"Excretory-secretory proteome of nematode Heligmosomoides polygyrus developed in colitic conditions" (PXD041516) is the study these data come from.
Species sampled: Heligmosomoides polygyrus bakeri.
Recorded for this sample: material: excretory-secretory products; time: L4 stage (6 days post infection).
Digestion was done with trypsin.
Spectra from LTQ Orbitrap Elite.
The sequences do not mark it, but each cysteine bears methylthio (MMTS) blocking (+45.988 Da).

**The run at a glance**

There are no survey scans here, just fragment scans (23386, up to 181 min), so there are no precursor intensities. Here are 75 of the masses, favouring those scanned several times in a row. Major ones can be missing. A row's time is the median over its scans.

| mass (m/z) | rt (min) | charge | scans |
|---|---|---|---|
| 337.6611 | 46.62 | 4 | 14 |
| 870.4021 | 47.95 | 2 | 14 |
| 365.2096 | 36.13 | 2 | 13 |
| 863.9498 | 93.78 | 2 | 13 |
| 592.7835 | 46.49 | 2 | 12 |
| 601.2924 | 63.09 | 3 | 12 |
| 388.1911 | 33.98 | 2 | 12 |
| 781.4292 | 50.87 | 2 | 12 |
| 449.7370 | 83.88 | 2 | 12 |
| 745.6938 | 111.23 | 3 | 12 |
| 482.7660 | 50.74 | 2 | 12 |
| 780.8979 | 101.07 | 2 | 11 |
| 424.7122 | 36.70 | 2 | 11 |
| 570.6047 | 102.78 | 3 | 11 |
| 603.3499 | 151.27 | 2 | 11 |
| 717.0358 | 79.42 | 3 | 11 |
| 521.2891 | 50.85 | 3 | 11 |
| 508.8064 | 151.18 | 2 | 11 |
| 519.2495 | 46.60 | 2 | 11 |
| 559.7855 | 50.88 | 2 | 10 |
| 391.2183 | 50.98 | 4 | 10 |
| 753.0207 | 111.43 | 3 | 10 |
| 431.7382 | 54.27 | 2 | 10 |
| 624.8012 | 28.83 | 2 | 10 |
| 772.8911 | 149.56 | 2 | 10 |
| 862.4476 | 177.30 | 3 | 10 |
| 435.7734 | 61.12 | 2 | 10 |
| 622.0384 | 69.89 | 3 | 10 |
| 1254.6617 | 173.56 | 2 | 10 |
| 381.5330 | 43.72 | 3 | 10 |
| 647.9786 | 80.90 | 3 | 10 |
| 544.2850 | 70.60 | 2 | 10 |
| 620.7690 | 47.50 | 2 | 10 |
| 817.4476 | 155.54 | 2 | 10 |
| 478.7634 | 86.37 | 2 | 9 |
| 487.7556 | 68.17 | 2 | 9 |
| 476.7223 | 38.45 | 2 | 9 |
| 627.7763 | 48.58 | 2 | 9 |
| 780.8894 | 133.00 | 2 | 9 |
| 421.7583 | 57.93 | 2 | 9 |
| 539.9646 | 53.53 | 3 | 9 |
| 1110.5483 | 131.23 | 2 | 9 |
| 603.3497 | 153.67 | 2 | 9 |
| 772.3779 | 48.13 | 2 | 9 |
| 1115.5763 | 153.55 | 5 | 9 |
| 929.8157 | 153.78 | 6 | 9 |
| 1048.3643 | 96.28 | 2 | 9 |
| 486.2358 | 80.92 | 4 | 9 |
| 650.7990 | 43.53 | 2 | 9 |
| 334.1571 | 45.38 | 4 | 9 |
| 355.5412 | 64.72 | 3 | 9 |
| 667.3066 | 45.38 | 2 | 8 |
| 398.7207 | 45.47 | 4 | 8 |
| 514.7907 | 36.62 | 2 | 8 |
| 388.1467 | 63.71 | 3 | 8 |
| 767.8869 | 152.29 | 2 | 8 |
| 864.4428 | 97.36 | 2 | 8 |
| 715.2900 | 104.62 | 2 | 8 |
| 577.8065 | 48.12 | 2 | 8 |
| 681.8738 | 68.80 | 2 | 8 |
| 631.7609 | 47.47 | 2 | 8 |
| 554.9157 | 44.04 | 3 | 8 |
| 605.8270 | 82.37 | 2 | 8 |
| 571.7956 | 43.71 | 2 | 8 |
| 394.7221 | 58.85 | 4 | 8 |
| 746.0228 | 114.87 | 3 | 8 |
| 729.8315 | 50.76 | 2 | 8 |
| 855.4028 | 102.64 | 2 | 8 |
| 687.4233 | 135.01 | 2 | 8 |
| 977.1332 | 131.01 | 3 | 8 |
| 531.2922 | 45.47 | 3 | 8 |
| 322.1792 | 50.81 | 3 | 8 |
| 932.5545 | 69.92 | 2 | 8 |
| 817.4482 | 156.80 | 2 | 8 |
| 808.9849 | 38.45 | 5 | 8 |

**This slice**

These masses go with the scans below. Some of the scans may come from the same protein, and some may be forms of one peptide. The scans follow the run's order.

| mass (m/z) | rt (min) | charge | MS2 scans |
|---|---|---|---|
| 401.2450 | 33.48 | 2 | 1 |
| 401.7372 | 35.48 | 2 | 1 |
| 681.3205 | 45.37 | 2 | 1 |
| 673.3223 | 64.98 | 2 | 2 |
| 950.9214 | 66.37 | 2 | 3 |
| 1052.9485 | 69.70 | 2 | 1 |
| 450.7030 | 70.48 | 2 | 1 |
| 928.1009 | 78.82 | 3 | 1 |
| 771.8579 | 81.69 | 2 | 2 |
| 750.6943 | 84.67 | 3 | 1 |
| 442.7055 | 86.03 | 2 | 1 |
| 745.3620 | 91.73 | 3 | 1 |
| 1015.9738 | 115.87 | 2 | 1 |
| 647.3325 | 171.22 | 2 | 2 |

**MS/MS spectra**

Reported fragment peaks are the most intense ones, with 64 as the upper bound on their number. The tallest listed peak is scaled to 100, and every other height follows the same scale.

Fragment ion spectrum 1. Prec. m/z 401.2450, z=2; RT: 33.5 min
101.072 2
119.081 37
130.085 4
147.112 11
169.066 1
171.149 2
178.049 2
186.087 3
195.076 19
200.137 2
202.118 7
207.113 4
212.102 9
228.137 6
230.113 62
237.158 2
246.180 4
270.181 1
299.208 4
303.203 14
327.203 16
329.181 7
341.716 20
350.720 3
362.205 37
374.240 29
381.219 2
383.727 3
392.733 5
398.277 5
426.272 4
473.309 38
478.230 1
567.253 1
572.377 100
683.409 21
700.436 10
Peak assignments: 101.072 [Q immonium], 130.085 [y1-17], 147.112 [y1], 202.118 [a2], 212.102 [b2-18], 230.113 [b2], 237.158 [y5^2], 246.180 [y2], 270.181 [internal VVA], 303.203 [y3], 327.203 [internal QVV], 329.181 [b3], 350.720 [y7^2], 374.240 [y4], 392.733 [parent-17^2], 473.309 [y5], 572.377 [y6], 683.409 [y7-17], 700.436 [y7]
Best hit: TQVVAGVK (99%)

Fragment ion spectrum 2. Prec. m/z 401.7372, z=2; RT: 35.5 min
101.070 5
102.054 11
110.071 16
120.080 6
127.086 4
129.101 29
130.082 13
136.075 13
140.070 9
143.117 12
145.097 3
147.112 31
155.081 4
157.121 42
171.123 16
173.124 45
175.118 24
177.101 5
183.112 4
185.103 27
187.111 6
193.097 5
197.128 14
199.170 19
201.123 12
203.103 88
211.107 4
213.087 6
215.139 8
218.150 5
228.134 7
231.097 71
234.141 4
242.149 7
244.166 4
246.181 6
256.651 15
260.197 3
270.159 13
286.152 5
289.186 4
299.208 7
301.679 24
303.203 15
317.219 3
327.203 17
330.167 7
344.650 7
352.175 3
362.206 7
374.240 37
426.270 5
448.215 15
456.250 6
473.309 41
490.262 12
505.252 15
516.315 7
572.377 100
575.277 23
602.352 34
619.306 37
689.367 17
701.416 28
Relative to scan 1, the neutral mass is about 0.98 Da heavier. Shared peaks include scan 1's y1, y2, y3, y4, y5 and y6. Shifted by that mass: scan 1's b2 to 231.097, b3 to 330.167, y7 to 701.416.
Peak assignments: 129.101 [y1-18], 147.112 [y1], 203.103 [a2], 213.087 [b2-18], 228.134 [internal VAG], 231.097 [b2], 246.181 [y2], 303.203 [y3], 327.203 [internal VVAG], 330.167 [b3], 374.240 [y4], 473.309 [y5], 572.377 [y6], 701.416 [y7]
Best hit: TQ[+0.9840]VVAGVK (99%)

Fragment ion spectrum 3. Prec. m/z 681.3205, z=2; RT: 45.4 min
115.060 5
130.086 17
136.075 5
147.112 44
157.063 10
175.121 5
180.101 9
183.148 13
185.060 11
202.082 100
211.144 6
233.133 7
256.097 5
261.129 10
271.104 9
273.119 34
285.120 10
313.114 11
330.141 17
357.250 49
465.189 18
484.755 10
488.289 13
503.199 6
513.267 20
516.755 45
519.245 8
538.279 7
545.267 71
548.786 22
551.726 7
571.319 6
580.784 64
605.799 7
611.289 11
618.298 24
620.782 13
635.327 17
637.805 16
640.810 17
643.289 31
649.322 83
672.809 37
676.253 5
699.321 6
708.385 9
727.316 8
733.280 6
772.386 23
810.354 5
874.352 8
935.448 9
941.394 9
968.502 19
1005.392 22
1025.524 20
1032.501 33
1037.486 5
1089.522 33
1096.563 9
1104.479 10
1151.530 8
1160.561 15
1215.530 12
Peak assignments: 130.086 [y1-17], 136.075 [Y immonium], 147.112 [y1], 183.148 [internal PI-28], 202.082 [b2], 211.144 [internal PI], 273.119 [b3], 313.114 [b4-17], 330.141 [b4], 357.250 [y3], 484.755 [y8-64^2], 488.289 [y4], 503.199 [b9^2], 513.267 [y9-64^2], 516.755 [y8^2], 545.267 [y9^2], 548.786 [y10-64^2], 551.726 [b10^2], 580.784 [y10^2], 618.298 [y5-17], 635.327 [y5], 637.805 [y11^2], 649.322 [parent-64^2], 672.809 [parent-17^2], 699.321 [a7], 708.385 [y6-64], 727.316 [b7], 772.386 [y6], 810.354 [b8-64], 874.352 [b8], 935.448 [y7], 941.394 [b9-64], 968.502 [y8-64], 1005.392 [b9], 1025.524 [y9-64], 1032.501 [y8], 1089.522 [y9], 1096.563 [y10-64], 1151.530 [b11-64], 1160.561 [y10], 1215.530 [b11]
Best hit: SNAGPYHM[+15.9949]MPIK (99%)

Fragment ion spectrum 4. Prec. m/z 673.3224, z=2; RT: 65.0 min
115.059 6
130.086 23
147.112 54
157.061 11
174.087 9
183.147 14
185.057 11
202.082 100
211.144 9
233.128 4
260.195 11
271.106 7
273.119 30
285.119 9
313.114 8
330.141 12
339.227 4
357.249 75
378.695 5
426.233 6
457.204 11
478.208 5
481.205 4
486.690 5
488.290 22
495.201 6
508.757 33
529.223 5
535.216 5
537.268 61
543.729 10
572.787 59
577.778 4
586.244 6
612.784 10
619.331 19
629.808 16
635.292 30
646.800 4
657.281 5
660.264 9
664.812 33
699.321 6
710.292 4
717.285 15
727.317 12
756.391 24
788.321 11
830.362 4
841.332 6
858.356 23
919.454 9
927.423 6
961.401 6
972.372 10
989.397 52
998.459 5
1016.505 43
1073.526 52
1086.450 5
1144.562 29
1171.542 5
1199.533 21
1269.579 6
Relative to scan 3, the neutral mass is about 16.00 Da lighter. Recurring here: scan 3's b2, b3, b4, b7, y1, y3 and y4. Shifted by that mass, divided by the ion's charge: that scan's b8 to 858.356, b9 to 989.397, b9^2 to 495.201, b10^2 to 543.729, b11 to 1199.533.
Peak assignments: 130.086 [y1-17], 147.112 [y1], 174.087 [a2], 183.147 [internal PI-28], 185.057 [b2-17], 202.082 [b2], 211.144 [internal PI], 260.195 [y2], 273.119 [b3], 313.114 [b4-17], 330.141 [b4], 357.249 [y3], 378.695 [y6^2], 486.690 [b9-17^2], 488.290 [y4], 495.201 [b9^2], 508.757 [y8^2], 529.223 [internal PYHM], 535.216 [b10-17^2], 537.268 [y9^2], 543.729 [b10^2], 572.787 [y10^2], 619.331 [y5], 629.808 [y11^2], 660.264 [internal PYHMM], 664.812 [parent-17^2], 699.321 [a7], 710.292 [b7-17], 727.317 [b7], 756.391 [y6], 830.362 [a8], 841.332 [b8-17], 858.356 [b8], 919.454 [y7], 961.401 [a9], 972.372 [b9-17], 989.397 [b9], 1016.505 [y8], 1073.526 [y9], 1086.450 [b10], 1144.562 [y10], 1171.542 [a11], 1199.533 [b11]
Best hit: SNAGPYHMMPIK (99%)

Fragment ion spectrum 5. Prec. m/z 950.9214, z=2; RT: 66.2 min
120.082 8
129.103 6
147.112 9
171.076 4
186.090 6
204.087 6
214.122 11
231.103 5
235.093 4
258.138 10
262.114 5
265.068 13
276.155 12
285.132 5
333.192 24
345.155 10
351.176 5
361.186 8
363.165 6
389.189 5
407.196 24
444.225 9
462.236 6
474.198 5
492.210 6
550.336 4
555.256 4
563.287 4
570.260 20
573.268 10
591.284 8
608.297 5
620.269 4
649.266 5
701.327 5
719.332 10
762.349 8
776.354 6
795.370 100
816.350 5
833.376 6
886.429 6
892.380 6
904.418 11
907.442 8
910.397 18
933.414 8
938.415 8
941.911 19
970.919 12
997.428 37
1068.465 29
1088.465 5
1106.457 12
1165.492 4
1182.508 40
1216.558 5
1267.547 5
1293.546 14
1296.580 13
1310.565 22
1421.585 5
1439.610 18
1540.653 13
Peak assignments: 120.082 [F immonium], 129.103 [a2], 147.112 [y1], 276.155 [y2], 333.192 [a4], 361.186 [b4], 363.165 [internal GGFT], 389.189 [y3-18], 407.196 [y3], 444.225 [b5-18], 462.236 [b5], 570.260 [y4], 573.268 [b6-18], 649.266 [internal PQYME], 701.327 [b7-18], 719.332 [b7], 795.370 [y6], 816.350 [b8-17], 833.376 [b8], 892.380 [y7-18], 904.418 [b9], 910.397 [y7], 941.911 [parent-18^2], 997.428 [y8], 1068.465 [y9], 1088.465 [b11-18], 1165.492 [y10-17], 1182.508 [y10], 1293.546 [y11-17], 1310.565 [y11], 1421.585 [y12-18], 1439.610 [y12], 1540.653 [y13]
Best hit: VGGFTEQNASDPQYMEK (99%)

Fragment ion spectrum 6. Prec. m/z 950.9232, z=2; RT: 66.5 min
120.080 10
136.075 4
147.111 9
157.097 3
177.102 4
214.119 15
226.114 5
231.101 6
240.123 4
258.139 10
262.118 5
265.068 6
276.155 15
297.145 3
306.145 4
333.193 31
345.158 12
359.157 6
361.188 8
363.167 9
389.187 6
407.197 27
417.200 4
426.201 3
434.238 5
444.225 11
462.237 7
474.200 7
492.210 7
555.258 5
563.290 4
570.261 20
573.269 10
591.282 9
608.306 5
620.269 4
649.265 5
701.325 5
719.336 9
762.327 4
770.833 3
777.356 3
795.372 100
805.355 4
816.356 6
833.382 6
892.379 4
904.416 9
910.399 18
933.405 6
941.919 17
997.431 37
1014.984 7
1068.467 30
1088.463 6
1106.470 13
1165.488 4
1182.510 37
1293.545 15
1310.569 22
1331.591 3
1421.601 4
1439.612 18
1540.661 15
The same precursor as scan 5 and at about the same time. Recurring here: scan 5's y6, y7, y8, y9, y10, y11, y12 and y13.
Peak assignments: 120.080 [F immonium], 136.075 [Y immonium], 147.111 [y1], 157.097 [b2], 214.119 [b3], 262.118 [internal GGF], 276.155 [y2], 306.145 [internal GFT], 333.193 [a4], 359.157 [internal TEQ], 361.188 [b4], 363.167 [internal GGFT], 389.187 [y3-18], 407.197 [y3], 434.238 [a5], 444.225 [b5-18], 462.237 [b5], 570.261 [y4], 573.269 [b6-18], 591.282 [b6], 649.265 [internal PQYME], 701.325 [b7-18], 719.336 [b7], 762.327 [y13-17^2], 770.833 [y13^2], 777.356 [y6-18], 795.372 [y6], 816.356 [b8-17], 833.382 [b8], 904.416 [b9], 910.399 [y7], 941.919 [parent-18^2], 997.431 [y8], 1068.467 [y9], 1088.463 [b11-18], 1106.470 [b11], 1165.488 [y10-17], 1182.510 [y10], 1293.545 [y11-17], 1310.569 [y11], 1331.591 [b13], 1421.601 [y12-18], 1439.612 [y12], 1540.661 [y13]
Best hit: VGGFTEQNASDPQYMEK (99%)

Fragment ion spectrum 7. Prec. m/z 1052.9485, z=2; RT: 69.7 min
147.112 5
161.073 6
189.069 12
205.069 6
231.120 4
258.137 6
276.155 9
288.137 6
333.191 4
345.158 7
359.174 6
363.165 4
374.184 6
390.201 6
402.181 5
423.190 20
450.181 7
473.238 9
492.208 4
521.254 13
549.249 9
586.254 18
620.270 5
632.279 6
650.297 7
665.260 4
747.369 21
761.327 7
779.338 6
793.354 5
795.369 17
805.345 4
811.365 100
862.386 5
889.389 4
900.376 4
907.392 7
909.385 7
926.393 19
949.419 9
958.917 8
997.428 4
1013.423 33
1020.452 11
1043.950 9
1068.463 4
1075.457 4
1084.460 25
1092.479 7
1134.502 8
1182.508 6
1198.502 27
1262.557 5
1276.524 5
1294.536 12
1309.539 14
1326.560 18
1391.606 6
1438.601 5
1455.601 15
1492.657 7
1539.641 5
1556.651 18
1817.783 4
Peak assignments: 147.112 [y1], 161.073 [a2], 189.069 [b2], 276.155 [y2], 288.137 [b3], 345.158 [b4], 363.165 [internal GGFT], 374.184 [a5], 402.181 [b5], 423.190 [y3], 521.254 [a6], 549.249 [b6], 586.254 [y4], 632.279 [b7-18], 650.297 [b7], 665.260 [internal PQYM[+15.9949]E], 747.369 [y6-64], 761.327 [b8-18], 779.338 [b8], 793.354 [y6-18], 811.365 [y6], 889.389 [b9-18], 900.376 [y16-18^2], 907.392 [b9], 909.385 [y16^2], 926.393 [y7], 949.419 [y8-64], 958.917 [y17^2], 1013.423 [y8], 1043.950 [parent-18^2], 1075.457 [b11-17], 1084.460 [y9], 1092.479 [b11], 1134.502 [y10-64], 1198.502 [y10], 1262.557 [y11-64], 1276.524 [b13-18], 1294.536 [b13], 1309.539 [y11-17], 1326.560 [y11], 1391.606 [y12-64], 1455.601 [y12], 1492.657 [y13-64], 1556.651 [y13]
Best hit: GMVGGFTEQNASDPQYM[+15.9949]EK (99%)

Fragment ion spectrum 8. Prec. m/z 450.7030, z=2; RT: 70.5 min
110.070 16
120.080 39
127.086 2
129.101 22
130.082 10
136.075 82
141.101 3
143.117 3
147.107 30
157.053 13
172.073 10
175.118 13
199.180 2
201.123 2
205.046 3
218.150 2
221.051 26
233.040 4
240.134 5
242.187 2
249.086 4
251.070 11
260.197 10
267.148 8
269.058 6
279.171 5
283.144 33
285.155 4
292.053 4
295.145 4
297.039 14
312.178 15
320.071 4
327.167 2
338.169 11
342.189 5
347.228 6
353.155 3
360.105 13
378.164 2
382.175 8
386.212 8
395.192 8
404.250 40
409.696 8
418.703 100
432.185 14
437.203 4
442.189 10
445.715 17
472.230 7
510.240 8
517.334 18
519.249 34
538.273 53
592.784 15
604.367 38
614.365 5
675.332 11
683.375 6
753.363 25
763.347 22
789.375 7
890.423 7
Peak assignments: 129.101 [y1-18], 233.040 [b2-64], 242.187 [y2-18], 260.197 [y2], 297.039 [b2], 320.071 [b3-64], 347.228 [y3], 404.250 [y4], 418.703 [parent-64^2], 442.189 [parent-17^2], 517.334 [y5], 604.367 [y6], 753.363 [y7]
Best hit: M[+15.9949]CSIGSLK (99%)

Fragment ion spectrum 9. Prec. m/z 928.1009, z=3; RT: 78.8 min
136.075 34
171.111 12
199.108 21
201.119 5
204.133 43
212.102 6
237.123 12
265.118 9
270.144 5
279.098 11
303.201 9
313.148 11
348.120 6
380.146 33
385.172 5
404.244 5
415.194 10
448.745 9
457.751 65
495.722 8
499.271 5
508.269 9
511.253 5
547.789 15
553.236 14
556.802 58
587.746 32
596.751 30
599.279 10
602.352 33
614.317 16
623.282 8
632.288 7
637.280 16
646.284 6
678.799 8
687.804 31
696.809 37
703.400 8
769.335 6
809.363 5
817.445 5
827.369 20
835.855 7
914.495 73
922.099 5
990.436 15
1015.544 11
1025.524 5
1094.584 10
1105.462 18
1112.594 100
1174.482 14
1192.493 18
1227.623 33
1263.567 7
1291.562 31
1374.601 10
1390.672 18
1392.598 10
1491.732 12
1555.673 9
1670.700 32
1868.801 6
Peak assignments: 136.075 [Y immonium], 171.111 [internal PT-28], 199.108 [internal PT], 204.133 [y2], 212.102 [internal PN], 237.123 [internal TY-28], 265.118 [internal TY], 279.098 [internal YD], 303.201 [y3], 313.148 [internal TPN], 380.146 [internal TYD], 415.194 [b3], 448.745 [y9-18^2], 457.751 [y9^2], 495.722 [b8^2], 499.271 [y10-18^2], 511.253 [internal PTPNT], 553.236 [b9^2], 556.802 [y11^2], 587.746 [b10-18^2], 596.751 [b10^2], 599.279 [b5], 602.352 [y6], 614.317 [y12^2], 637.280 [b11-18^2], 646.284 [b11^2], 687.804 [b12-18^2], 696.809 [b12^2], 703.400 [y7], 769.335 [b13-18^2], 809.363 [b7-18], 817.445 [y8], 827.369 [b7], 835.855 [b14^2], 914.495 [y9], 922.099 [parent-18^3], 990.436 [b8], 1015.544 [y10], 1094.584 [y11-18], 1105.462 [b9], 1112.594 [y11], 1174.482 [b10-18], 1192.493 [b10], 1227.623 [y12], 1263.567 [a11], 1291.562 [b11], 1374.601 [b12-18], 1491.732 [y14], 1555.673 [b13], 1670.700 [b14], 1868.801 [b16]
Best hit: EERPSPMYDSVTYDPTPNTPTTVGK (99%)

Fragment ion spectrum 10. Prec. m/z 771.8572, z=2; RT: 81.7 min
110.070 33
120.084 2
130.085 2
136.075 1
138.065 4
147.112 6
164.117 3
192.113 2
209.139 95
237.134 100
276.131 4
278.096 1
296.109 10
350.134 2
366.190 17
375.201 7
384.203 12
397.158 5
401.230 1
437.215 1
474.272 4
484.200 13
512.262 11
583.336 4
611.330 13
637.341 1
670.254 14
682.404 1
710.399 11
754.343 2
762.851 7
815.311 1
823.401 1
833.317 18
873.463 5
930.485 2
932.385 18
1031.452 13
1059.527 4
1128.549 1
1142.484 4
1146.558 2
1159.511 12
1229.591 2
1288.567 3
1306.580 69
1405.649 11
Peak assignments: 110.070 [H immonium], 130.085 [y1-17], 136.075 [Y immonium], 147.112 [y1], 209.139 [a2], 237.134 [b2], 296.109 [y2], 350.134 [internal YGE], 366.190 [b3-18], 375.201 [internal VFQ], 384.203 [b3], 397.158 [y3], 474.272 [internal VFQV], 512.262 [b4], 583.336 [a5], 611.330 [b5], 670.254 [y6], 682.404 [a6], 710.399 [b6], 762.851 [parent-18^2], 815.311 [y7-18], 833.317 [y7], 873.463 [b7], 930.485 [b8], 932.385 [y8], 1031.452 [y9], 1059.527 [b9], 1128.549 [b10-18], 1142.484 [y10-17], 1146.558 [b10], 1159.511 [y10], 1229.591 [b11-18], 1288.567 [y11-18], 1306.580 [y11], 1405.649 [y12]
Best hit: HVFQVVYGESTCK (99%)

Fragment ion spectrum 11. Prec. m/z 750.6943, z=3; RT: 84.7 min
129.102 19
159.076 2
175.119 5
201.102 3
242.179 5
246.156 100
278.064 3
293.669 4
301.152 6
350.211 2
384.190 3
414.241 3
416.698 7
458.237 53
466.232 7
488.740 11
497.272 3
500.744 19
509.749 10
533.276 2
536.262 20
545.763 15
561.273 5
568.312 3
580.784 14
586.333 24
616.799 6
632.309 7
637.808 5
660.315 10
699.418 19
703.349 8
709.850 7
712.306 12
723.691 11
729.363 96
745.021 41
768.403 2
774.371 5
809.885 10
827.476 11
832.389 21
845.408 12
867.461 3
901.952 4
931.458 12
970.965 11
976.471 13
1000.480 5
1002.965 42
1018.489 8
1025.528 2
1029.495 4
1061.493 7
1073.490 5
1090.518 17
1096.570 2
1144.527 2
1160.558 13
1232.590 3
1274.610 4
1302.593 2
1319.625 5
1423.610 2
Peak assignments: 159.076 [internal SA], 175.119 [y1], 246.156 [y2], 278.064 [internal CQ], 293.669 [y5^2], 301.152 [b3], 350.211 [y6^2], 384.190 [b4-64], 414.241 [y7^2], 416.698 [b8^2], 458.237 [y4], 466.232 [b9^2], 488.740 [y8^2], 497.272 [b5-64], 500.744 [b10-18^2], 509.749 [b10^2], 533.276 [a5], 536.262 [b11-18^2], 545.763 [y9^2], 561.273 [b5], 568.312 [b6-64], 580.784 [b12^2], 586.333 [y5], 616.799 [y11^2], 632.309 [b6], 637.808 [b13^2], 660.315 [y12^2], 699.418 [y6], 703.349 [b7], 709.850 [y13^2], 712.306 [b14^2], 729.363 [parent-64^3], 745.021 [parent-17^3], 774.371 [y14^2], 809.885 [y15^2], 827.476 [y7], 832.389 [b8], 845.408 [y16^2], 867.461 [b9-64], 901.952 [y17^2], 931.458 [b9], 976.471 [y8], 1000.480 [b10-18], 1002.965 [b19^2], 1018.489 [b10], 1025.528 [b11-64], 1029.495 [y20-64^2], 1061.493 [y20^2], 1073.490 [y9-17], 1090.518 [y9], 1096.570 [b12-64], 1144.527 [y10-17], 1160.558 [b12], 1232.590 [y11], 1274.610 [b13], 1302.593 [y12-17], 1319.625 [y12], 1423.610 [b14]
Best hit: KGDM[+15.9949]LAAEVSAANCQLKPDAR (99%)

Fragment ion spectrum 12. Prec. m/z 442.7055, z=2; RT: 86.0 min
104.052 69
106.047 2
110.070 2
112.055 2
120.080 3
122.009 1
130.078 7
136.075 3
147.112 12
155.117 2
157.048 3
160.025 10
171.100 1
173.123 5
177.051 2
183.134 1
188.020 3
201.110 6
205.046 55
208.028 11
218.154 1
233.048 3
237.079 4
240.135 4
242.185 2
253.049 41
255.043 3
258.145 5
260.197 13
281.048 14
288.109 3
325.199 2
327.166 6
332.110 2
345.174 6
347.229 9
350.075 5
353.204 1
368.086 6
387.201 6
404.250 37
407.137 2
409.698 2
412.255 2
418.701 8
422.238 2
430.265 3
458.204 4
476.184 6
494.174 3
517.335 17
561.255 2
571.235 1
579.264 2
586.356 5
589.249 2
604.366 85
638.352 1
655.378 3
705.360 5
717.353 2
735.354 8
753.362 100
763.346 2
Compared with scan 8, this peptide measures about 16.00 Da lighter. Shared peaks include scan 8's y2, y3, y4, y5, y6 and y7. Shifted by that mass: that scan's b2 to 281.048.
Peak assignments: 104.052 [M immonium], 147.112 [y1], 240.135 [internal SIG-18], 242.185 [y2-18], 253.049 [a2], 258.145 [internal SIG], 260.197 [y2], 281.048 [b2], 345.174 [internal SIGS], 347.229 [y3], 404.250 [y4], 517.335 [y5], 586.356 [y6-18], 604.366 [y6], 735.354 [y7-18], 753.362 [y7]
Best hit: MCSIGSLK (99%)

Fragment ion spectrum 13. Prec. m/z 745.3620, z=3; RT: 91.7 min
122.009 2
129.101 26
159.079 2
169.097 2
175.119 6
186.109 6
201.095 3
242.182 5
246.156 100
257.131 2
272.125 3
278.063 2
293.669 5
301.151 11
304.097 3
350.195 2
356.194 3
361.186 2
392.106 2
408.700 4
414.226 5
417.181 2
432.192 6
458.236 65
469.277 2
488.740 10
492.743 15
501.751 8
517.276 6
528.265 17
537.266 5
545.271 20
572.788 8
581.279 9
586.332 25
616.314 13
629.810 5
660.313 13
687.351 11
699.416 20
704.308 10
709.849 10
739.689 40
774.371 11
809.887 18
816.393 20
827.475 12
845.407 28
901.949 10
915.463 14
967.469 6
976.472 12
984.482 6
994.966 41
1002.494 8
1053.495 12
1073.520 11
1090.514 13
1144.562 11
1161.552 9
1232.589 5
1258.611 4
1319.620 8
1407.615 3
Relative to scan 11, this peptide measures about 16.00 Da lighter. The peaks in common include that scan's y11, y12, y12^2, y13^2, y14^2, y15^2, y16^2 and y17^2. Moved by the same mass, divided by the ion's charge: that scan's b5 to 545.271, b6 to 616.314, b7 to 687.351, b8 to 816.393, b8^2 to 408.700.
Peak assignments: 169.097 [b2-17], 175.119 [y1], 246.156 [y2], 272.125 [internal AAE], 278.063 [internal CQ], 293.669 [y5^2], 301.151 [b3], 304.097 [internal GDM], 361.186 [y3], 392.106 [internal NCQ], 408.700 [b8^2], 417.181 [internal GDML], 432.192 [b4], 458.236 [y4], 488.740 [y8^2], 492.743 [b10-18^2], 501.751 [b10^2], 528.265 [b11-18^2], 537.266 [b11^2], 545.271 [b5], 572.788 [b12^2], 581.279 [y10^2], 586.332 [y5], 616.314 [b6], 629.810 [b13^2], 660.313 [y12^2], 687.351 [b7], 699.416 [y6], 704.308 [b14^2], 709.849 [y13^2], 739.689 [parent-17^3], 774.371 [y14^2], 809.887 [y15^2], 816.393 [b8], 827.475 [y7], 845.407 [y16^2], 901.949 [y17^2], 915.463 [b9], 967.469 [y18^2], 976.472 [y8], 984.482 [b10-18], 994.966 [b19^2], 1002.494 [b10], 1053.495 [y20^2], 1090.514 [y9], 1144.562 [b12], 1161.552 [y10], 1232.589 [y11], 1258.611 [b13], 1319.620 [y12], 1407.615 [b14]
Best hit: KGDMLAAEVSAANCQLKPDAR (99%)

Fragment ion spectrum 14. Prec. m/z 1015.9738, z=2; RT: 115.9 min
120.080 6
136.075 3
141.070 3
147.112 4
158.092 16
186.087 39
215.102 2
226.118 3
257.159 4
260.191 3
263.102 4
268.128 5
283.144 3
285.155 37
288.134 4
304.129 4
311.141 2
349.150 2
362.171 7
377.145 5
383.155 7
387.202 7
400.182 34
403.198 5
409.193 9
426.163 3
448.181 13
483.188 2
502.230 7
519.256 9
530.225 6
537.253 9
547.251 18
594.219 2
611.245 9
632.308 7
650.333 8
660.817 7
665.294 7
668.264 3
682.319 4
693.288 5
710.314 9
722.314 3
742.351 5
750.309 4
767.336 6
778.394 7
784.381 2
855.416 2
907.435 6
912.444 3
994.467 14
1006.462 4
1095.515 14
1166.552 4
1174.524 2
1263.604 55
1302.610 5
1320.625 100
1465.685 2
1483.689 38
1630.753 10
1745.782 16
Peak assignments: -
Best hit: unknown

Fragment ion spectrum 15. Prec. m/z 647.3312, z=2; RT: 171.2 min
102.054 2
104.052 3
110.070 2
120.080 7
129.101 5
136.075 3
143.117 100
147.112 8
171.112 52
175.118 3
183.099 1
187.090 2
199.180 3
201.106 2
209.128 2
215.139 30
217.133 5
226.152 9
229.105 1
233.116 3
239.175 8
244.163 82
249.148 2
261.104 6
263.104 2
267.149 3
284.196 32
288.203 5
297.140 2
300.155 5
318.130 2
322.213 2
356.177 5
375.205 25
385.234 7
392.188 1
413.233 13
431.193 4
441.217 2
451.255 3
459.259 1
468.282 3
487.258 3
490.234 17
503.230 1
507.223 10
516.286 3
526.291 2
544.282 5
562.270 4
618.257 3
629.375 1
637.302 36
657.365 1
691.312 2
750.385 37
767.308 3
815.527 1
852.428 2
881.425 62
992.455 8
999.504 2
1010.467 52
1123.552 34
Peak assignments: 102.054 [E immonium], 104.052 [M immonium], 120.080 [F immonium], 129.101 [y1-18], 143.117 [a2], 147.112 [y1], 171.112 [b2], 244.163 [y2], 263.104 [internal FD], 284.196 [b3], 375.205 [y3], 413.233 [b4], 441.217 [y7^2], 487.258 [internal ILEM], 490.234 [y4], 507.223 [internal MLFD], 516.286 [a5], 544.282 [b5], 562.270 [y9^2], 637.302 [y5], 657.365 [b6], 750.385 [y6], 881.425 [y7], 992.455 [y8-18], 1010.467 [y8], 1123.552 [y9]
Best hit: GILEMLFDMPK (80%); alternatively GLLEMLFDMPK (20%)

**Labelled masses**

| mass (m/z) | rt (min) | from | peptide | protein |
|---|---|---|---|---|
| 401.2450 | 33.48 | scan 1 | TQVVAGVK | CPI |
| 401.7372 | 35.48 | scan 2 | TQ[+0.9840]VVAGVK | CPI |
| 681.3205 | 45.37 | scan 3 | SNAGPYHM[+15.9949]MPIK | CPI |
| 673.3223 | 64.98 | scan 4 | SNAGPYHMMPIK | CPI |
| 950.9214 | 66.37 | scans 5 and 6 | VGGFTEQNASDPQYMEK | CPI |
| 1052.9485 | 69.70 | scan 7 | GMVGGFTEQNASDPQYM[+15.9949]EK | CPI |
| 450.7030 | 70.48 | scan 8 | M[+15.9949]CSIGSLK | ARI |
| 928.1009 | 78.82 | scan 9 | EERPSPMYDSVTYDPTPNTPTTVGK | ARI |
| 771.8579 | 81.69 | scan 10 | HVFQVVYGESTCK | CPI |
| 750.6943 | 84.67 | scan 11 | KGDM[+15.9949]LAAEVSAANCQLKPDAR | CPI |
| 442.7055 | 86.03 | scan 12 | MCSIGSLK | ARI |
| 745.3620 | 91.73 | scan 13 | KGDMLAAEVSAANCQLKPDAR | CPI |
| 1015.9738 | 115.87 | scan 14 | unlabelled | - |
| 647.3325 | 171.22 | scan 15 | GILEMLFDMPK (I or L uncertain) | ARI |

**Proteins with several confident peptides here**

- Scans 1, 2, 3, 4, 5, 6, 7, 10, 11 and 13: 6 peptides of Cysteine protease inhibitor (CPI, L0HAX6). These scans cover residues 21-39, 52-63 and 69-110 of its 143 residues.
- Scans 8, 9, 12 and 15: 3 peptides of Alarmin release inhibitor (ARI, A0A3P7XL18). These scans cover residues 129-164 and 212-219 of its 297 residues.